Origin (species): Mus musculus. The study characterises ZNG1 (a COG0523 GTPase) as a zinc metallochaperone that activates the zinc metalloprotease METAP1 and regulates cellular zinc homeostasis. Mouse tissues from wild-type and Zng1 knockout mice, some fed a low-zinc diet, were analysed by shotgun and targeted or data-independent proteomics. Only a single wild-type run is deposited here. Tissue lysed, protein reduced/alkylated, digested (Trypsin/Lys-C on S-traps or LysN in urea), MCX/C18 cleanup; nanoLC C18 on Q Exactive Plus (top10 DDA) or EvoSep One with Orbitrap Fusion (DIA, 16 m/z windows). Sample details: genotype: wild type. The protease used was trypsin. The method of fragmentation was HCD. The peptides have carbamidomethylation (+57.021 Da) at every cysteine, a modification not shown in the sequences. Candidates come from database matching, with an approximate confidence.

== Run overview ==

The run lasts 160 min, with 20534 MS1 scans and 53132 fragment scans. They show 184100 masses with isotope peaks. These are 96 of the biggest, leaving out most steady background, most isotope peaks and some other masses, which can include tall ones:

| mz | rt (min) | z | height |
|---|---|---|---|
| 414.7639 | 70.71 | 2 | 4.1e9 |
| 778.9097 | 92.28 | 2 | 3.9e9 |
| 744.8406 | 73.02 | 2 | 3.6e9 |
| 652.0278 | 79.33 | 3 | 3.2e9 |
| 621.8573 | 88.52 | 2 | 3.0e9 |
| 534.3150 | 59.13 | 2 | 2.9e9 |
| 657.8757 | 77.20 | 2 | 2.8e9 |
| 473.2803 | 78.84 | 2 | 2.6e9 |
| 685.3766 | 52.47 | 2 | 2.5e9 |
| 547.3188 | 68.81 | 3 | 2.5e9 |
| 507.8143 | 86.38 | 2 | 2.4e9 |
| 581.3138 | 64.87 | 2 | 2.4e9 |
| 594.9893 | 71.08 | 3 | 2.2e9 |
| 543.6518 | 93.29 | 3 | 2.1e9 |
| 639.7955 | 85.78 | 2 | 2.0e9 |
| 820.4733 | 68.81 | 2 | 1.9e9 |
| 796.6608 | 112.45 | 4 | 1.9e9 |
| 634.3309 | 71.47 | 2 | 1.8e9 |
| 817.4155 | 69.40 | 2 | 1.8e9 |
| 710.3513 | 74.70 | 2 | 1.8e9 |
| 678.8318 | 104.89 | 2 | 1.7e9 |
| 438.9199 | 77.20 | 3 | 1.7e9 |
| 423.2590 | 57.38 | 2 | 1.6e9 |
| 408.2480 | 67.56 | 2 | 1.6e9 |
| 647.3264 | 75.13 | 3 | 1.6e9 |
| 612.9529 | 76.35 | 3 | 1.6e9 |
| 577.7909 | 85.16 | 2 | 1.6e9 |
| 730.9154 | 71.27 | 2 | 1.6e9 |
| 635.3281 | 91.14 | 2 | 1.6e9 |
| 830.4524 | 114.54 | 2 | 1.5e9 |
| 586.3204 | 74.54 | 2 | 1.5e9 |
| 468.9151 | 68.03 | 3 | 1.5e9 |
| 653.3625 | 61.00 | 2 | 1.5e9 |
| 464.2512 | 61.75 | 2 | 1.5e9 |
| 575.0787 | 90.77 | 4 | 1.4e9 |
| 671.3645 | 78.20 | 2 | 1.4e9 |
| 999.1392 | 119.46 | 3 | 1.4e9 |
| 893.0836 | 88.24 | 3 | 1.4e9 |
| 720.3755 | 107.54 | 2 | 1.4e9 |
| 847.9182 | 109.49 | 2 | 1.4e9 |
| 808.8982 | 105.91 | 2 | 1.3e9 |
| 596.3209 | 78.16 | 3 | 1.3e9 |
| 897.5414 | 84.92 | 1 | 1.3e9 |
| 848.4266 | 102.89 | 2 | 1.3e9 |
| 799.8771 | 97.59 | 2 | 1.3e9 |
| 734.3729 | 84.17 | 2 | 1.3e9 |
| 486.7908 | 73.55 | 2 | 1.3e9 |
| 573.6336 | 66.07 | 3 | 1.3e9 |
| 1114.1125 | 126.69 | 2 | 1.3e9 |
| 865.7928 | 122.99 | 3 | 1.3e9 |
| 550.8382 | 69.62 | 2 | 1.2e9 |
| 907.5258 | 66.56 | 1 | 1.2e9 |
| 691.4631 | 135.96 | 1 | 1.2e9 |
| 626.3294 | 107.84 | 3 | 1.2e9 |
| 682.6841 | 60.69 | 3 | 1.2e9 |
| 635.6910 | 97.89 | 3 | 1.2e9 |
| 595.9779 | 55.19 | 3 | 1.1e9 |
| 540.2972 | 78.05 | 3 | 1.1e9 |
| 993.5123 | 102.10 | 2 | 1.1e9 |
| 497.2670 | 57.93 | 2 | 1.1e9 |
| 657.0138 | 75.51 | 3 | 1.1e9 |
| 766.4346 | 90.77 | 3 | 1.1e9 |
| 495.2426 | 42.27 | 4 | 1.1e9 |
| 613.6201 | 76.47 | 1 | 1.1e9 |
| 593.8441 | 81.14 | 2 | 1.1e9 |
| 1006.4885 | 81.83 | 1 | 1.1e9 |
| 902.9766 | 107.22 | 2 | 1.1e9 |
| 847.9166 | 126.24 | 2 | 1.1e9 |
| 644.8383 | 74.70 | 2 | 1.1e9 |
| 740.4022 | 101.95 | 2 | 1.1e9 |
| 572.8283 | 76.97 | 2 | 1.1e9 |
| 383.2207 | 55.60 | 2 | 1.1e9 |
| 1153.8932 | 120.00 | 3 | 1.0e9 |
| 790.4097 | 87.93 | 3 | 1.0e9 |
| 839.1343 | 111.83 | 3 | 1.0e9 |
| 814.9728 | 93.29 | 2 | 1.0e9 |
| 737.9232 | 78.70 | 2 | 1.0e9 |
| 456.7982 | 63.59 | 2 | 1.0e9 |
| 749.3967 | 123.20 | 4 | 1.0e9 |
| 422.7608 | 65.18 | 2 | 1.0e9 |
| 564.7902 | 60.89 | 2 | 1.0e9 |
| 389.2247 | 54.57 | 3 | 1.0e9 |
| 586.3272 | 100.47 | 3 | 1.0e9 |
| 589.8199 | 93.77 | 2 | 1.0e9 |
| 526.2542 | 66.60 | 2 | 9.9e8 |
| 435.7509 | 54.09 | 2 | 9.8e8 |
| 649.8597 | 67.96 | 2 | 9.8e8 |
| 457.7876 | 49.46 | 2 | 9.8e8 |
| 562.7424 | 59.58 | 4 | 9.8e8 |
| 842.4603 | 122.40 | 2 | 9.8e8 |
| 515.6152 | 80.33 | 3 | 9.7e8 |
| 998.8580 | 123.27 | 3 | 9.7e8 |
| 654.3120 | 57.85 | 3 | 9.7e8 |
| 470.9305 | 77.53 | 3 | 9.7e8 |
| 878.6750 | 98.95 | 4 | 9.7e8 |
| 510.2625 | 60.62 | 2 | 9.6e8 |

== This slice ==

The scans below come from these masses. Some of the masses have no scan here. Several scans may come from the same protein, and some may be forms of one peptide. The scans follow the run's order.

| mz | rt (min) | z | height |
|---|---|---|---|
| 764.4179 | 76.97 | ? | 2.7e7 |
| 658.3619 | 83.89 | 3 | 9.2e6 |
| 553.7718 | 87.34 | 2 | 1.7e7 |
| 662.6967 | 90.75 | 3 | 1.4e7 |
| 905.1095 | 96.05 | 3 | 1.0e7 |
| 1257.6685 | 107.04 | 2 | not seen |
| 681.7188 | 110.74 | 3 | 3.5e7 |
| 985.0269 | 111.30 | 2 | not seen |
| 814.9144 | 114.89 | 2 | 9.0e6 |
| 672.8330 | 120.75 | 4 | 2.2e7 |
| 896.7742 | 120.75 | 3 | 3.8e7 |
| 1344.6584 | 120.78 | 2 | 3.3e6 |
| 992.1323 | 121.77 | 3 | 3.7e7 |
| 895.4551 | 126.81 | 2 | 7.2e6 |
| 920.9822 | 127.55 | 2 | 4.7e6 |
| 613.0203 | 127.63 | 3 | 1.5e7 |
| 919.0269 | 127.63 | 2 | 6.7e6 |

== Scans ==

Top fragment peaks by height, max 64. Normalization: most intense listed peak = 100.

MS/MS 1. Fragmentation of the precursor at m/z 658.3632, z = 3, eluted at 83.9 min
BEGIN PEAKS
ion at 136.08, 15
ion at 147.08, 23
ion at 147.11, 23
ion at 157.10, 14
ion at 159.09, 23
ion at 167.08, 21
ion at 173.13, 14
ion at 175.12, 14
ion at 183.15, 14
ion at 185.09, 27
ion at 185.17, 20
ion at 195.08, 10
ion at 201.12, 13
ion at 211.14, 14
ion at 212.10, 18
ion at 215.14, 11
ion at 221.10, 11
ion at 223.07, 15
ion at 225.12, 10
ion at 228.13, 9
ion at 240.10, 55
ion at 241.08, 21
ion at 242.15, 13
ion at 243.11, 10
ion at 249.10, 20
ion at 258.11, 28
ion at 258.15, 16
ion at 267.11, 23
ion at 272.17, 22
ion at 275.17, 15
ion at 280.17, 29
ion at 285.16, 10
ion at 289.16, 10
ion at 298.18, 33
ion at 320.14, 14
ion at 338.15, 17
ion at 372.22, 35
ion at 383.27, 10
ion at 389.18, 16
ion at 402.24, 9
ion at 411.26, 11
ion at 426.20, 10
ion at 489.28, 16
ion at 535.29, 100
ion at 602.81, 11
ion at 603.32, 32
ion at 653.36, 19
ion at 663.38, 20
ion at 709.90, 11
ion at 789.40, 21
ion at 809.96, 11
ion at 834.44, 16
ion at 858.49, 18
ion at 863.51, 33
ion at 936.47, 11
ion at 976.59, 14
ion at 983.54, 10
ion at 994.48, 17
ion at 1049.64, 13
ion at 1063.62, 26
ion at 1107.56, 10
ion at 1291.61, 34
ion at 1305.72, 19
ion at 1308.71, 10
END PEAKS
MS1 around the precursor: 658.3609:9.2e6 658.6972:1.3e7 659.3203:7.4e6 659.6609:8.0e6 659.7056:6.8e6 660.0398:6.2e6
Candidate: EQPSLLNQSLSLKPYQK 99%
Source protein: SWI/SNF-related matrix-associated actin-dependent regulator of chromatin subfamily A containing DEAD/H box 1 (Smarcad1, Q04692)
Fragment annotation: 136.08 -> imm. Y, 147.11 -> y1, 240.10 -> b2-H2O, 241.08 -> b2-NH3, 258.11 -> b2, 258.15 -> y2-NH3, 275.17 -> y2, 280.17 -> internal PSL-H2O, 298.18 -> internal PSL, 389.18 -> internal PYQ, 411.26 -> internal PSLL, 535.29 -> y4, 653.36 -> y11^2, 663.38 -> y5, 709.90 -> y12^2, 809.96 -> y14^2, 858.49 -> y15^2, 863.51 -> y7, 976.59 -> y8, 1063.62 -> y9, 1305.72 -> y11

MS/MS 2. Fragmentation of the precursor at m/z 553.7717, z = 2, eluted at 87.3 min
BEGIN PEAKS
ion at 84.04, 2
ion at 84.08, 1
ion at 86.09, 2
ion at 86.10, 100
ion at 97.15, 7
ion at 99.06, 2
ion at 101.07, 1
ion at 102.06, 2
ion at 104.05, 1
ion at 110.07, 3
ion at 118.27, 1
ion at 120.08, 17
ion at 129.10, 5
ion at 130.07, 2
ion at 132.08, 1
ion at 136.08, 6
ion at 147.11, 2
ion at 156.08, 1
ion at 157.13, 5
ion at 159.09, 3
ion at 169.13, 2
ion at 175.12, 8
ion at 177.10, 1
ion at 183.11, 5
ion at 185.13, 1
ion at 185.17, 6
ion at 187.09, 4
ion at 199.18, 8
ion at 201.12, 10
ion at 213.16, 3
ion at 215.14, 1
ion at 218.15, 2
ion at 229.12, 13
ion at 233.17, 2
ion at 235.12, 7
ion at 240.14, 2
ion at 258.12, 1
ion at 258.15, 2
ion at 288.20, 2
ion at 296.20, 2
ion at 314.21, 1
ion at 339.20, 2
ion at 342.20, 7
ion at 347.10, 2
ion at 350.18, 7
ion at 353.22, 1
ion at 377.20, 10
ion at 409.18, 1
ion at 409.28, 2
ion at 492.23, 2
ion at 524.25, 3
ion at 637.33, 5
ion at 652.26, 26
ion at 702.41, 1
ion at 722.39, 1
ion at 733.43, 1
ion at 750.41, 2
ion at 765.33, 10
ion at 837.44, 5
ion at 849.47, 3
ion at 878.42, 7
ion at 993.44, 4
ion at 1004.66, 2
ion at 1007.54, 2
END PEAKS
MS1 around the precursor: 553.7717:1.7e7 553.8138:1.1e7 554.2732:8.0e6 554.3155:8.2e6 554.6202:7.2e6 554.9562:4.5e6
Candidate: LDLICDAMR 99%
Source protein: Elongator complex protein 1 (Elp1, Q7TT37)
Fragment annotation: 86.10 -> imm. L/I, 104.05 -> imm. M, 175.12 -> y1, 201.12 -> a2, 229.12 -> b2, 314.21 -> a3, 342.20 -> b3, 347.10 -> internal CDA, 377.20 -> y3, 492.23 -> y4, 652.26 -> y5, 765.33 -> y6, 878.42 -> y7, 993.44 -> y8
Probably co-isolated: VGISLLSSPHP, charge 2, m/z 553.81; its peaks: 350.18 -> y3, 524.25 -> y5, 637.33 -> y6, 837.44 -> y8

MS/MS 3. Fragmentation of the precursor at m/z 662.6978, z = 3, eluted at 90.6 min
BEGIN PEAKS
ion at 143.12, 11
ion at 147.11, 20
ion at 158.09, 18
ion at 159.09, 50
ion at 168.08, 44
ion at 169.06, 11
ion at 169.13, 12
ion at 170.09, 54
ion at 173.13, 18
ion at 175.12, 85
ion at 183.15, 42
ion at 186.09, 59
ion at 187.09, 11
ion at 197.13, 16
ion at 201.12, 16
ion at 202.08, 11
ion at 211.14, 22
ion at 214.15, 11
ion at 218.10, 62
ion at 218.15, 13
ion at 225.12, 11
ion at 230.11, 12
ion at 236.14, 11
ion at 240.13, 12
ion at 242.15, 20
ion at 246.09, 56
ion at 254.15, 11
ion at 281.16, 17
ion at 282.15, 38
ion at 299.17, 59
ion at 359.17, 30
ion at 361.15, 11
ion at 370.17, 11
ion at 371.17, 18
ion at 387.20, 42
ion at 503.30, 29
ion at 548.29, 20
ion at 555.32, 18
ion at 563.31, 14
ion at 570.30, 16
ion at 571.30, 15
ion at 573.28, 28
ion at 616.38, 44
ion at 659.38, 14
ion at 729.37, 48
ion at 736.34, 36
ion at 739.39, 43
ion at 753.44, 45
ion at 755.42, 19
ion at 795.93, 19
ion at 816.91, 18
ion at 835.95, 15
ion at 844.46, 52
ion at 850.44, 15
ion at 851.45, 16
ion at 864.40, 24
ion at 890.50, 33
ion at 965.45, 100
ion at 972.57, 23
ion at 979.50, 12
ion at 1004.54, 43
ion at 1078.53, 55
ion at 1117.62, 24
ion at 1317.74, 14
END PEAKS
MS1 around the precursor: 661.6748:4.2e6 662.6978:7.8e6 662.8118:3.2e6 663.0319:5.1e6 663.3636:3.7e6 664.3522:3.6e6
Candidate: QGIPLCSLINHHLSGLAR 99%
Source protein: Phosducin-like protein 3 (Pdcl3, Q8BVF2)
Fragment annotation: 158.09 -> a2, 168.08 -> b2-H2O, 169.06 -> b2-NH3, 173.13 -> internal SL-CO, 175.12 -> y1, 183.15 -> internal IP-CO, 186.09 -> b2, 201.12 -> internal SL, 211.14 -> internal IP, 242.15 -> internal GLA, 281.16 -> b3-H2O, 282.15 -> b3-NH3, 299.17 -> b3, 361.15 -> internal LCS, 371.17 -> internal PLC, 503.30 -> y5, 563.31 -> y15^3, 571.30 -> internal PLCSL, 616.38 -> y6, 659.38 -> y12^2, 739.39 -> y13^2, 753.44 -> y7, 795.93 -> y14^2, 835.95 -> y15-NH3^2, 844.46 -> y15^2, 851.45 -> b8-H2O, 890.50 -> y8, 1004.54 -> y9, 1117.62 -> y10, 1317.74 -> y12

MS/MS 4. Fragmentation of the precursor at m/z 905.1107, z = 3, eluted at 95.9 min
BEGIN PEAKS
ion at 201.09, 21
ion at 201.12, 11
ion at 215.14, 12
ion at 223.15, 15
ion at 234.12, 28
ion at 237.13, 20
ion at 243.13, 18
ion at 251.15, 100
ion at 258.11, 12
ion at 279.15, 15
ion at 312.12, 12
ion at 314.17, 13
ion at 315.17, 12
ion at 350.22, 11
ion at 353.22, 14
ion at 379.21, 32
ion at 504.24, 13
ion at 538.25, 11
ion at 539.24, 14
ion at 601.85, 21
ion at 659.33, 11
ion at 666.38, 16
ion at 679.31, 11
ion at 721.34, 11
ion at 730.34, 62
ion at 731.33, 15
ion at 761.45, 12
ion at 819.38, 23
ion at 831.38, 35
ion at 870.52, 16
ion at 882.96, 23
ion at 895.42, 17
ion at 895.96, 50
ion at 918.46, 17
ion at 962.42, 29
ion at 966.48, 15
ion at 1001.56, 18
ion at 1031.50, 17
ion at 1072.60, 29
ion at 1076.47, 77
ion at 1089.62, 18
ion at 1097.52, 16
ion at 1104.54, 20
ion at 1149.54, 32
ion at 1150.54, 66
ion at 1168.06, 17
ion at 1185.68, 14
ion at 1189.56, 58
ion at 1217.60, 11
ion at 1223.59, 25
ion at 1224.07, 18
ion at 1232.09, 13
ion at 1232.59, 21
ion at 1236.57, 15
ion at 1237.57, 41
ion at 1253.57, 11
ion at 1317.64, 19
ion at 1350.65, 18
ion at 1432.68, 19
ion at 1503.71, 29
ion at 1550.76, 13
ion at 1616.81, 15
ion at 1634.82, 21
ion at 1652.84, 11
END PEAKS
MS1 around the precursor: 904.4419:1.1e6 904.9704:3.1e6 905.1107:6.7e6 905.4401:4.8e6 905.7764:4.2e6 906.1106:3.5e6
Candidate: IHQCISINMLADKLNMTPEEAER 99%
Source protein: Eukaryotic translation initiation factor 3 subunit E (Eif3e, P60229)
Fragment annotation: 201.09 -> internal EA, 201.12 -> internal IS, 223.15 -> a2, 251.15 -> b2, 315.17 -> internal SIN, 379.21 -> b3, 504.24 -> y4, 539.24 -> b4, 659.33 -> y11^2, 721.34 -> b6-H2O, 730.34 -> y6, 831.38 -> y7, 962.42 -> y8, 966.48 -> b8, 1031.50 -> y18^2, 1076.47 -> y9, 1097.52 -> b9, 1168.06 -> y20^2, 1189.56 -> y10, 1223.59 -> y21-NH3^2, 1232.09 -> y21^2, 1232.59 -> y21^2 13C, 1317.64 -> y11, 1432.68 -> y12, 1503.71 -> y13, 1616.81 -> y14

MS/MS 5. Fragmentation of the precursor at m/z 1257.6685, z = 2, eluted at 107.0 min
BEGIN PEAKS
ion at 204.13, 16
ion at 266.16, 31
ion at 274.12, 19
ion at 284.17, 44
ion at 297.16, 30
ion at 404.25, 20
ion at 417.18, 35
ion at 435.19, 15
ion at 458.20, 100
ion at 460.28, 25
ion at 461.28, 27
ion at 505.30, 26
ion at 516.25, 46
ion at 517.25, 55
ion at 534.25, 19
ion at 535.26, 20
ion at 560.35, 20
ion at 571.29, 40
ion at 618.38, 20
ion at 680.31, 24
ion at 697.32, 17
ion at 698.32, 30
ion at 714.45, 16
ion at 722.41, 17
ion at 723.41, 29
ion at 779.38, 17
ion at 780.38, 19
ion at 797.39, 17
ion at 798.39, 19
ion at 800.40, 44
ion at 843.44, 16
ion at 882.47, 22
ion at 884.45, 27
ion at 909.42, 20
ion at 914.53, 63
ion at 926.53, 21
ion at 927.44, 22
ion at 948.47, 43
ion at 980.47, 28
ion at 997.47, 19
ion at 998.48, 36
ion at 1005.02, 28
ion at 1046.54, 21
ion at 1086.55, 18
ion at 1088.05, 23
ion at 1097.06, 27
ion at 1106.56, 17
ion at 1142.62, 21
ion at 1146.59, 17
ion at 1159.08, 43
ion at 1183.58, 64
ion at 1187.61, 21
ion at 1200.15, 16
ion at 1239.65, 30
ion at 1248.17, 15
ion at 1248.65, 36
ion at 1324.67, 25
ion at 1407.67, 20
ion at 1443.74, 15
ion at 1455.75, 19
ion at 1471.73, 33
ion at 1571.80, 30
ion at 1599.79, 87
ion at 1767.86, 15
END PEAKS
Candidate: DRADLPTLGFTHFQPAQLTTVGK at M+1 99%
Source protein: Adenylosuccinate lyase (Adsl, P54822)
Fragment annotation: 204.13 -> y2, 297.16 -> internal QPA, 404.25 -> y4, 458.20 -> b4, 505.30 -> y5, 571.29 -> b5, 618.38 -> y6, 800.40 -> b14^2, 882.47 -> b8, 884.45 -> b16^2, 914.53 -> y9, 948.47 -> b17^2, 1005.02 -> b18^2, 1046.54 -> b19-H2O^2, 1086.55 -> b10, 1097.06 -> b20-H2O^2, 1146.59 -> b21-H2O^2, 1187.61 -> b11, 1248.65 -> parent-NH3^2, 1324.67 -> b12, 1443.74 -> a13, 1471.73 -> b13, 1571.80 -> a14, 1599.79 -> b14

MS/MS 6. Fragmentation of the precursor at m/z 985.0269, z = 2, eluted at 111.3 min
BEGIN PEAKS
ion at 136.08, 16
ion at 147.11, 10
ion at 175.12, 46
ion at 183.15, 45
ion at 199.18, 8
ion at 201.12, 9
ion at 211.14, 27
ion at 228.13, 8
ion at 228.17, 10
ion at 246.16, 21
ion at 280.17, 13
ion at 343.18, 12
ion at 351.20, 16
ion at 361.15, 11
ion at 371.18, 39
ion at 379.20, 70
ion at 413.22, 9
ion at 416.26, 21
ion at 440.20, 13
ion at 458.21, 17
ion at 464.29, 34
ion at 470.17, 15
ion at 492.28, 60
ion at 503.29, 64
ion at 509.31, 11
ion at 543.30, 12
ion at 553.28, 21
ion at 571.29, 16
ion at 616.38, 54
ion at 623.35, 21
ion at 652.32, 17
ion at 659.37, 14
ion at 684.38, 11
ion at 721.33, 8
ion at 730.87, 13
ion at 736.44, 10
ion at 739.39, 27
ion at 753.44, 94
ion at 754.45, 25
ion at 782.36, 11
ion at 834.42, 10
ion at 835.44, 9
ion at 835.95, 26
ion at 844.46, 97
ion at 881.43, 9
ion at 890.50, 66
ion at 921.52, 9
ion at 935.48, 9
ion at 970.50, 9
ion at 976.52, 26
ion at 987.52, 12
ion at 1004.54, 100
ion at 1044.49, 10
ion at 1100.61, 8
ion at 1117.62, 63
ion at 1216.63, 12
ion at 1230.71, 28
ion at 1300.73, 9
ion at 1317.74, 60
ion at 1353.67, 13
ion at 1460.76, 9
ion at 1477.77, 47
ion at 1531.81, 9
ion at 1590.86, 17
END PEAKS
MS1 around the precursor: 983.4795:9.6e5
Against scan 3, the neutral mass is about 17.03 Da lighter. Recurring here: scan 3's y7, y8, y9, y10, y12, y12^2, y13^2 and y15^2.
Candidate: (-17.03)-QGIPLCSLINHHLSGLAR 99%
Source protein: Phosducin-like protein 3 (Pdcl3, Q8BVF2)
Fragment annotation: 175.12 -> y1, 183.15 -> internal IP-CO, 201.12 -> internal SL, 211.14 -> internal IP, 228.13 -> internal IN, 246.16 -> y2, 351.20 -> a4, 361.15 -> internal LCS, 371.18 -> internal PLC, 379.20 -> b4, 416.26 -> y4, 458.21 -> internal PLCS, 464.29 -> a5, 492.28 -> b5, 503.29 -> y5, 571.29 -> internal PLCSL, 616.38 -> y6, 652.32 -> b6, 659.37 -> y12^2, 684.38 -> internal PLCSLI, 721.33 -> b7-H2O, 730.87 -> y13-NH3^2, 739.39 -> y13^2, 753.44 -> y7, 834.42 -> b8-H2O, 835.95 -> y15-NH3^2, 844.46 -> y15^2, 890.50 -> y8, 976.52 -> parent-NH3^2, 987.52 -> y9-NH3, 1004.54 -> y9, 1117.62 -> y10, 1230.71 -> y11, 1300.73 -> y12-NH3, 1317.74 -> y12, 1353.67 -> b12, 1477.77 -> y13, 1590.86 -> y14

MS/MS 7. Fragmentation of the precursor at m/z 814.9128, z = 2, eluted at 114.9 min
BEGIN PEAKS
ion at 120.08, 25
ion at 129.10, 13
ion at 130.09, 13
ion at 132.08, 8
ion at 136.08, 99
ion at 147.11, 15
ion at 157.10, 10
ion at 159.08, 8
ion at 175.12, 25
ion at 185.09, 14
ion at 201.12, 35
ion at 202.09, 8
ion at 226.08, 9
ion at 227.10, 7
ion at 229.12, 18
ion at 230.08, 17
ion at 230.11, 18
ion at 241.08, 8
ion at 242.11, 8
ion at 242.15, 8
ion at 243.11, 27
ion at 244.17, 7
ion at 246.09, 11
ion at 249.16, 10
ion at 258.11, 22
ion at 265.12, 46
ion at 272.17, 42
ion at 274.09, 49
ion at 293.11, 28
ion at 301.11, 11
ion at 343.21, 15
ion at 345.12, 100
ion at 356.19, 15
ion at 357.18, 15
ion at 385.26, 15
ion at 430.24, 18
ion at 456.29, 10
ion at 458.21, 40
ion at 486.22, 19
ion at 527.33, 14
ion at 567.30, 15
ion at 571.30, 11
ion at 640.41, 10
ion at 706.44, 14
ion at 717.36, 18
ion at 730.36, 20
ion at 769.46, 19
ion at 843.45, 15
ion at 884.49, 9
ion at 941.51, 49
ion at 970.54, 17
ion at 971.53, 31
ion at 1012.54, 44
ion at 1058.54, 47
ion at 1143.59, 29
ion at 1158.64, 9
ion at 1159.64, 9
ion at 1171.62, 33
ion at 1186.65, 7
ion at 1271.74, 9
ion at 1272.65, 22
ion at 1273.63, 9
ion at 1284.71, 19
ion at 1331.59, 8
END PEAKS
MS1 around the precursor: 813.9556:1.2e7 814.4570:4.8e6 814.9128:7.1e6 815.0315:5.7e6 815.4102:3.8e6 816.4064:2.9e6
Candidate: (+27.99)-NMALLSQLYHSPAR 85%
Source protein: ELAV-like protein 1 (Elavl1, P70372)
Fragment annotation: 136.08 -> imm. Y, 175.12 -> y1, 246.09 -> a2, 274.09 -> b2, 343.21 -> y3, 345.12 -> b3, 430.24 -> y4, 458.21 -> b4, 567.30 -> y5, 571.30 -> b5, 730.36 -> y6, 843.45 -> y7, 1058.54 -> y9, 1171.62 -> y10, 1284.71 -> y11

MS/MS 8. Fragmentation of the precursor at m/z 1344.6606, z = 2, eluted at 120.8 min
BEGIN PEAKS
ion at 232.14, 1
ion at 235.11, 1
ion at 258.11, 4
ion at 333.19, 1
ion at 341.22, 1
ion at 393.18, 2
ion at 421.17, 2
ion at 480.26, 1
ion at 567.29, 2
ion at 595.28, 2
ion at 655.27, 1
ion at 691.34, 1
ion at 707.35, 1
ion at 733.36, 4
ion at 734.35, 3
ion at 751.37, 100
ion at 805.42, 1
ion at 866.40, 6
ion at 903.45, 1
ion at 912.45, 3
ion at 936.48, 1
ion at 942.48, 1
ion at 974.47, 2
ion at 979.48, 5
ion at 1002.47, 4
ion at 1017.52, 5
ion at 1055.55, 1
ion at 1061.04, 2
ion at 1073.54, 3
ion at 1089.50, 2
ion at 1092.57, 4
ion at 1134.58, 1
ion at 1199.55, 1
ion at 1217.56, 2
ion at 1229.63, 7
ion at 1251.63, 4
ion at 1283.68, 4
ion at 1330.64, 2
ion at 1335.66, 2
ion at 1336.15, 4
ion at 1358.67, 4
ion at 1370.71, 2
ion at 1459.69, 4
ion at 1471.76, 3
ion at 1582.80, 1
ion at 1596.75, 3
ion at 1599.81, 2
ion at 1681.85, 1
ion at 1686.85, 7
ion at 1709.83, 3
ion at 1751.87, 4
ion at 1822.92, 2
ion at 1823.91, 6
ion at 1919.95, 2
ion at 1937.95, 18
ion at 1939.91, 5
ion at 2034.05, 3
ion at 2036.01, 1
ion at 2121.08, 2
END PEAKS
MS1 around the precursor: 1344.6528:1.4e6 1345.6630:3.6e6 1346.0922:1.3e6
Candidate: ADAYFSPIHSQLEHLLDPSSFTGR 99%
Source protein: Adenylosuccinate lyase (Adsl, P54822)
Fragment annotation: 232.14 -> y2, 235.11 -> internal AY, 258.11 -> b3, 333.19 -> y3, 393.18 -> a4, 421.17 -> b4, 480.26 -> y4, 567.29 -> y5, 655.27 -> b6, 733.36 -> y7-H2O, 734.35 -> y7-NH3, 751.37 -> y7, 866.40 -> y8, 903.45 -> b16-NH3^2, 912.45 -> y16^2, 974.47 -> a9, 979.48 -> y9, 1002.47 -> b9, 1017.52 -> y18^2, 1061.04 -> y19^2, 1089.50 -> b10, 1092.57 -> y10, 1134.58 -> y20^2, 1199.55 -> b11-H2O, 1217.56 -> b11, 1229.63 -> y11, 1251.63 -> y22^2, 1330.64 -> b12, 1335.66 -> parent-H2O^2, 1336.15 -> parent-NH3^2, 1358.67 -> y12, 1459.69 -> b13, 1471.76 -> y13, 1582.80 -> y14-NH3, 1596.75 -> b14, 1599.81 -> y14, 1686.85 -> y15, 1709.83 -> b15, 1822.92 -> b16, 1823.91 -> y16, 1937.95 -> b17, 2034.05 -> y18, 2121.08 -> y19

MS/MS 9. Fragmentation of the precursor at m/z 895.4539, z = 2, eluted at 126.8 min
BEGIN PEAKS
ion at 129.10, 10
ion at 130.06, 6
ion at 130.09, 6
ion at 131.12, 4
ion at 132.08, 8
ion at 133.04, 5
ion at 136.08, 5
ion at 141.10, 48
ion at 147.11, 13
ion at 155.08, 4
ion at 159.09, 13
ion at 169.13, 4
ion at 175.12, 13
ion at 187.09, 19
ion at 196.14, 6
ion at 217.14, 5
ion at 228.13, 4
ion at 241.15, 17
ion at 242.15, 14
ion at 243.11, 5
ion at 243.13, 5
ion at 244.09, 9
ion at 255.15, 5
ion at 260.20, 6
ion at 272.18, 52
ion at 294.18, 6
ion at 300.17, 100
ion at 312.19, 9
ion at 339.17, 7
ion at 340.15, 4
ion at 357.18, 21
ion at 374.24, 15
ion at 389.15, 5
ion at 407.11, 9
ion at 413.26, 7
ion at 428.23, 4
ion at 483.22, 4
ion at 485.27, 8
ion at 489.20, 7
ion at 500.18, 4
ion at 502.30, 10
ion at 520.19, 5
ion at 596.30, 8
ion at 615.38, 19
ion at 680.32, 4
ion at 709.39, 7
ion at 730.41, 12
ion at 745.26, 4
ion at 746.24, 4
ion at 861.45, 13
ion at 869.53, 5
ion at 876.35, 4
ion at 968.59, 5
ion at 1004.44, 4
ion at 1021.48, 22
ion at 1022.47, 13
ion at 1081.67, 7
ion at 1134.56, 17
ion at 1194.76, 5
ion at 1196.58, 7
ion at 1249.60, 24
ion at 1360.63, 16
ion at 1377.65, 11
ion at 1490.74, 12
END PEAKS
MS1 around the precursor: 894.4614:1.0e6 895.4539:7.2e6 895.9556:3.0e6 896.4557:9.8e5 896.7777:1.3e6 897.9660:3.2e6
Candidate: LWIQDLCMDLQNLK 99%
Source protein: Adenylosuccinate lyase (Adsl, P54822)
Fragment annotation: 129.10 -> y1-H2O, 130.09 -> y1-NH3, 133.04 -> imm. C(cam), 147.11 -> y1, 159.09 -> imm. W, 228.13 -> internal NL, 242.15 -> internal IQ, 243.11 -> internal QN, 244.09 -> internal QD, 260.20 -> y2, 272.18 -> a2, 300.17 -> b2, 357.18 -> internal IQD, 374.24 -> y3, 389.15 -> internal DLC, 407.11 -> internal CMD, 413.26 -> b3, 428.23 -> internal WIQ, 485.27 -> y4-NH3, 502.30 -> y4, 520.19 -> internal DLCM, 615.38 -> y5, 680.32 -> y11-H2O^2, 730.41 -> y6, 861.45 -> y7, 1021.48 -> y8, 1134.56 -> y9, 1249.60 -> y10, 1360.63 -> y11-NH3, 1377.65 -> y11, 1490.74 -> y12

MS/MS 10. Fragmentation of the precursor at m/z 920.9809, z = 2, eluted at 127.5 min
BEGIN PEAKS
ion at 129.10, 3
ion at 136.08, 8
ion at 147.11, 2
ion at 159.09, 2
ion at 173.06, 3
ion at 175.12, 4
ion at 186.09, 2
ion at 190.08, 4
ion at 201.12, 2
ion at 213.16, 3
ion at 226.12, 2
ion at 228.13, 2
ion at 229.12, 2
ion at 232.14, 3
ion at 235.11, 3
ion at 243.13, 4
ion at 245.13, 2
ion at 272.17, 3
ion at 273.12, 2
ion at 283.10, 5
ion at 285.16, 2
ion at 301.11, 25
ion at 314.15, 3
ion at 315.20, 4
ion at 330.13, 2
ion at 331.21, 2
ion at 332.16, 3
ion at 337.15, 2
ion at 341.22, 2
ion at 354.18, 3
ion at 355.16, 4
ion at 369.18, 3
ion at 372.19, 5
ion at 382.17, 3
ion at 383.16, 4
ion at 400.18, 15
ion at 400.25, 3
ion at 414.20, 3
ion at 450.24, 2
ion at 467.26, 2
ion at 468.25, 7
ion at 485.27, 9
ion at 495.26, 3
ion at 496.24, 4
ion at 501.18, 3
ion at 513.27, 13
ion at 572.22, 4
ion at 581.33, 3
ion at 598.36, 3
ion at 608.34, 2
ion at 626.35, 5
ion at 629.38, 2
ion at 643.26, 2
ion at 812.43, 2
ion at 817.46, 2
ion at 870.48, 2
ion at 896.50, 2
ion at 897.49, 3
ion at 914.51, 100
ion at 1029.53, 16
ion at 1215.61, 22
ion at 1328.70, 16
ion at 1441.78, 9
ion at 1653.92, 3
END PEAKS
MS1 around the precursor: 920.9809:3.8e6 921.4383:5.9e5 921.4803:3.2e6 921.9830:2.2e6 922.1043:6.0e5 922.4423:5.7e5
Candidate: N(+0.98)GQVLLWDPSTGLQVGR 95%
Source protein: Notchless protein homolog 1 (Nle1, Q8VEJ4)
Fragment annotation: 159.09 -> imm. W, 173.06 -> b2, 175.12 -> y1, 186.09 -> internal GQ, 213.16 -> internal VL, 228.13 -> internal QV, 232.14 -> y2, 273.12 -> a3, 283.10 -> b3-H2O, 285.16 -> internal GQV, 301.11 -> b3, 331.21 -> y3, 341.22 -> internal QVL, 372.19 -> a4, 382.17 -> b4-H2O, 383.16 -> b4-NH3, 400.18 -> b4, 485.27 -> a5, 495.26 -> b5-H2O, 496.24 -> b5-NH3, 513.27 -> b5, 598.36 -> a6, 608.34 -> b6-H2O, 626.35 -> b6, 629.38 -> y6, 812.43 -> b7, 817.46 -> y8, 896.50 -> y9-H2O, 897.49 -> y9-NH3, 914.51 -> y9, 1029.53 -> y10, 1215.61 -> y11, 1328.70 -> y12, 1441.78 -> y13

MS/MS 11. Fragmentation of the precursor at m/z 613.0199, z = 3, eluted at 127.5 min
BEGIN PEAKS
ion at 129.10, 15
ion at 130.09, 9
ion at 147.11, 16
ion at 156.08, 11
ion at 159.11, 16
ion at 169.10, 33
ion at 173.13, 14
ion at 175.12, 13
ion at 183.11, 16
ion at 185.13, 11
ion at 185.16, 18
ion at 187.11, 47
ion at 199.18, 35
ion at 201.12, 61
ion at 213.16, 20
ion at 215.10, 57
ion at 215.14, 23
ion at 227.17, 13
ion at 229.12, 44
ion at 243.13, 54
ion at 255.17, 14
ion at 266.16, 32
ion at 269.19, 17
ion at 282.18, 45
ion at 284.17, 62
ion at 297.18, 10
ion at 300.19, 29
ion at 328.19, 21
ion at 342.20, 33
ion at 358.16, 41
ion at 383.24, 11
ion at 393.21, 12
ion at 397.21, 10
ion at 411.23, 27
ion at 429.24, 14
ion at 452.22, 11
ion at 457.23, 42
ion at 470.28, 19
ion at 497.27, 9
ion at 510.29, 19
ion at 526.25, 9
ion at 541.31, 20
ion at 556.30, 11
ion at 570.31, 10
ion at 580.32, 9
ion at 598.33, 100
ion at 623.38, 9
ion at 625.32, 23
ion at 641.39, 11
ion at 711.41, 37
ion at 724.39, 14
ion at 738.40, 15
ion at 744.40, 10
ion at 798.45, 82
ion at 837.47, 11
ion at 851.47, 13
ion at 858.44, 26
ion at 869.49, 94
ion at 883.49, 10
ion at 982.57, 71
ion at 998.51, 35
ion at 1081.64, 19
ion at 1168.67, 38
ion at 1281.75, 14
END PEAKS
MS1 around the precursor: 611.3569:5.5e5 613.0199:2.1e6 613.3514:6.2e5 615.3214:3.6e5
Candidate: VDIEVLSVLASLGASVHK 99%
Source protein: Adenylosuccinate lyase (Adsl, P54822)
Fragment annotation: 129.10 -> y1-H2O, 130.09 -> y1-NH3, 147.11 -> y1, 173.13 -> internal LS-CO, 183.11 -> internal LS-H2O, 185.13 -> internal LA, 185.16 -> internal VL-CO, 187.11 -> a2, 201.12 -> internal LS, 213.16 -> internal VL, 215.10 -> b2, 215.14 -> internal IE-CO, 229.12 -> internal DI, 243.13 -> internal IE, 266.16 -> y2-H2O, 284.17 -> y2, 300.19 -> a3, 328.19 -> b3, 342.20 -> internal IEV, 358.16 -> internal DIE, 383.24 -> y3, 429.24 -> a4, 457.23 -> b4, 541.31 -> y5, 556.30 -> b5, 580.32 -> y6-H2O, 598.33 -> y6, 641.39 -> y13^2, 711.41 -> y7, 738.40 -> b7-H2O, 798.45 -> y8, 837.47 -> b8-H2O, 851.47 -> y9-H2O, 869.49 -> y9, 982.57 -> y10, 1081.64 -> y11, 1168.67 -> y12, 1281.75 -> y13

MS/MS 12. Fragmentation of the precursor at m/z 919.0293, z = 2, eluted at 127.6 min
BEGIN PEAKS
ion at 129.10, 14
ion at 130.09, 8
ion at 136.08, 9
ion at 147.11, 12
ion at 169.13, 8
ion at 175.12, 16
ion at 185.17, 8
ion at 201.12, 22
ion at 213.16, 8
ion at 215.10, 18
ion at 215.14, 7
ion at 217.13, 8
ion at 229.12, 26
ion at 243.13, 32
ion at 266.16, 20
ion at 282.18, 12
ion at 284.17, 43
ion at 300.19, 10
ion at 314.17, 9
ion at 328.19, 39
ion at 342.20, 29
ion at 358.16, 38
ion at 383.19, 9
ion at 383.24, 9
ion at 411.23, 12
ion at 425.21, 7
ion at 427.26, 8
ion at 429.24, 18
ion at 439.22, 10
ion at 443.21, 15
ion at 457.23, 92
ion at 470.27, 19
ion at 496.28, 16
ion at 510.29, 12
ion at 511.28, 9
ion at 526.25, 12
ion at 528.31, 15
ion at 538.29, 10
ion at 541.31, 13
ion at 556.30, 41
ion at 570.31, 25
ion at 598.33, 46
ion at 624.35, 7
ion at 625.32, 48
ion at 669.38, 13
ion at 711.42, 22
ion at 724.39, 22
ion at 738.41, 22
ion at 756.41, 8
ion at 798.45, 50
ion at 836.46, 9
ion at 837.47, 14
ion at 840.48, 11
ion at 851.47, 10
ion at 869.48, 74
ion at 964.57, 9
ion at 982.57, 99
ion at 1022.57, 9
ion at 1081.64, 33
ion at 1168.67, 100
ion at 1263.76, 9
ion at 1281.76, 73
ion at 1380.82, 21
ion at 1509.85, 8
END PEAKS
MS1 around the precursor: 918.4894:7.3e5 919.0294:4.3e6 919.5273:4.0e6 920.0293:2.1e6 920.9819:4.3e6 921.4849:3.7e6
The same neutral mass as scan 11, in a different charge state and at about the same time. Shared peaks include scan 11's y6, y7, y8, y9, y10, y11, y12 and y13.
Candidate: VDIEVLSVLASLGASVHK 99%
Source protein: Adenylosuccinate lyase (Adsl, P54822)
Fragment annotation: 129.10 -> y1-H2O, 130.09 -> y1-NH3, 147.11 -> y1, 185.17 -> internal VL-CO, 201.12 -> internal LS, 213.16 -> internal VL, 215.10 -> b2, 215.14 -> internal IE-CO, 229.12 -> internal DI, 243.13 -> internal IE, 266.16 -> y2-H2O, 284.17 -> y2, 300.19 -> a3, 328.19 -> b3, 342.20 -> internal IEV, 358.16 -> internal DIE, 383.24 -> y3, 429.24 -> a4, 439.22 -> b4-H2O, 457.23 -> b4, 470.27 -> y4, 528.31 -> a5, 538.29 -> b5-H2O, 541.31 -> y5, 556.30 -> b5, 598.33 -> y6, 669.38 -> b6, 711.42 -> y7, 738.41 -> b7-H2O, 756.41 -> b7, 798.45 -> y8, 837.47 -> b8-H2O, 851.47 -> y9-H2O, 869.48 -> y9, 964.57 -> y10-H2O, 982.57 -> y10, 1081.64 -> y11, 1168.67 -> y12, 1281.76 -> y13, 1380.82 -> y14, 1509.85 -> y15

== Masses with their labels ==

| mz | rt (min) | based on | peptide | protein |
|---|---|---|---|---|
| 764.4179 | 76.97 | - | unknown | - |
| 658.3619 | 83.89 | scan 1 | EQPSLLNQSLSLKPYQK | Smarcad1 |
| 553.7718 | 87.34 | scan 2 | LDLICDAMR | Elp1 |
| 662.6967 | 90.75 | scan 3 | QGIPLCSLINHHLSGLAR | Pdcl3 |
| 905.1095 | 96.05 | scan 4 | IHQCISINMLADKLNMTPEEAER | Eif3e |
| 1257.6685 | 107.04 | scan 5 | DRADLPTLGFTHFQPAQLTTVGK at M+1 | Adsl |
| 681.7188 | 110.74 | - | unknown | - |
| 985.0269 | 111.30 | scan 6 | (-17.03)-QGIPLCSLINHHLSGLAR | Pdcl3 |
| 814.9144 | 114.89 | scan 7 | (+27.99)-NMALLSQLYHSPAR | Elavl1 |
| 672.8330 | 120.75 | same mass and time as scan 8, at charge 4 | ADAYFSPIHSQLEHLLDPSSFTGR | Adsl |
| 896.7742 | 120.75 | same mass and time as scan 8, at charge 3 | ADAYFSPIHSQLEHLLDPSSFTGR | Adsl |
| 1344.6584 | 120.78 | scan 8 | ADAYFSPIHSQLEHLLDPSSFTGR | Adsl |
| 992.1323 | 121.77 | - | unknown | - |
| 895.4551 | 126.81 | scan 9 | LWIQDLCMDLQNLK | Adsl |
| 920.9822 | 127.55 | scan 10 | N(+0.98)GQVLLWDPSTGLQVGR | Nle1 |
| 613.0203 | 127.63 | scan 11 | VDIEVLSVLASLGASVHK | Adsl |
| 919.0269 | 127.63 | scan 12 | VDIEVLSVLASLGASVHK | Adsl |

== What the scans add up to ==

- Scans 5, 8, 9, 11 and 12: 4 peptides of Adenylosuccinate lyase (Adsl, P54822). These scans cover residues 148-170, 174-187, 247-264 and 429-452 of its 484 residues.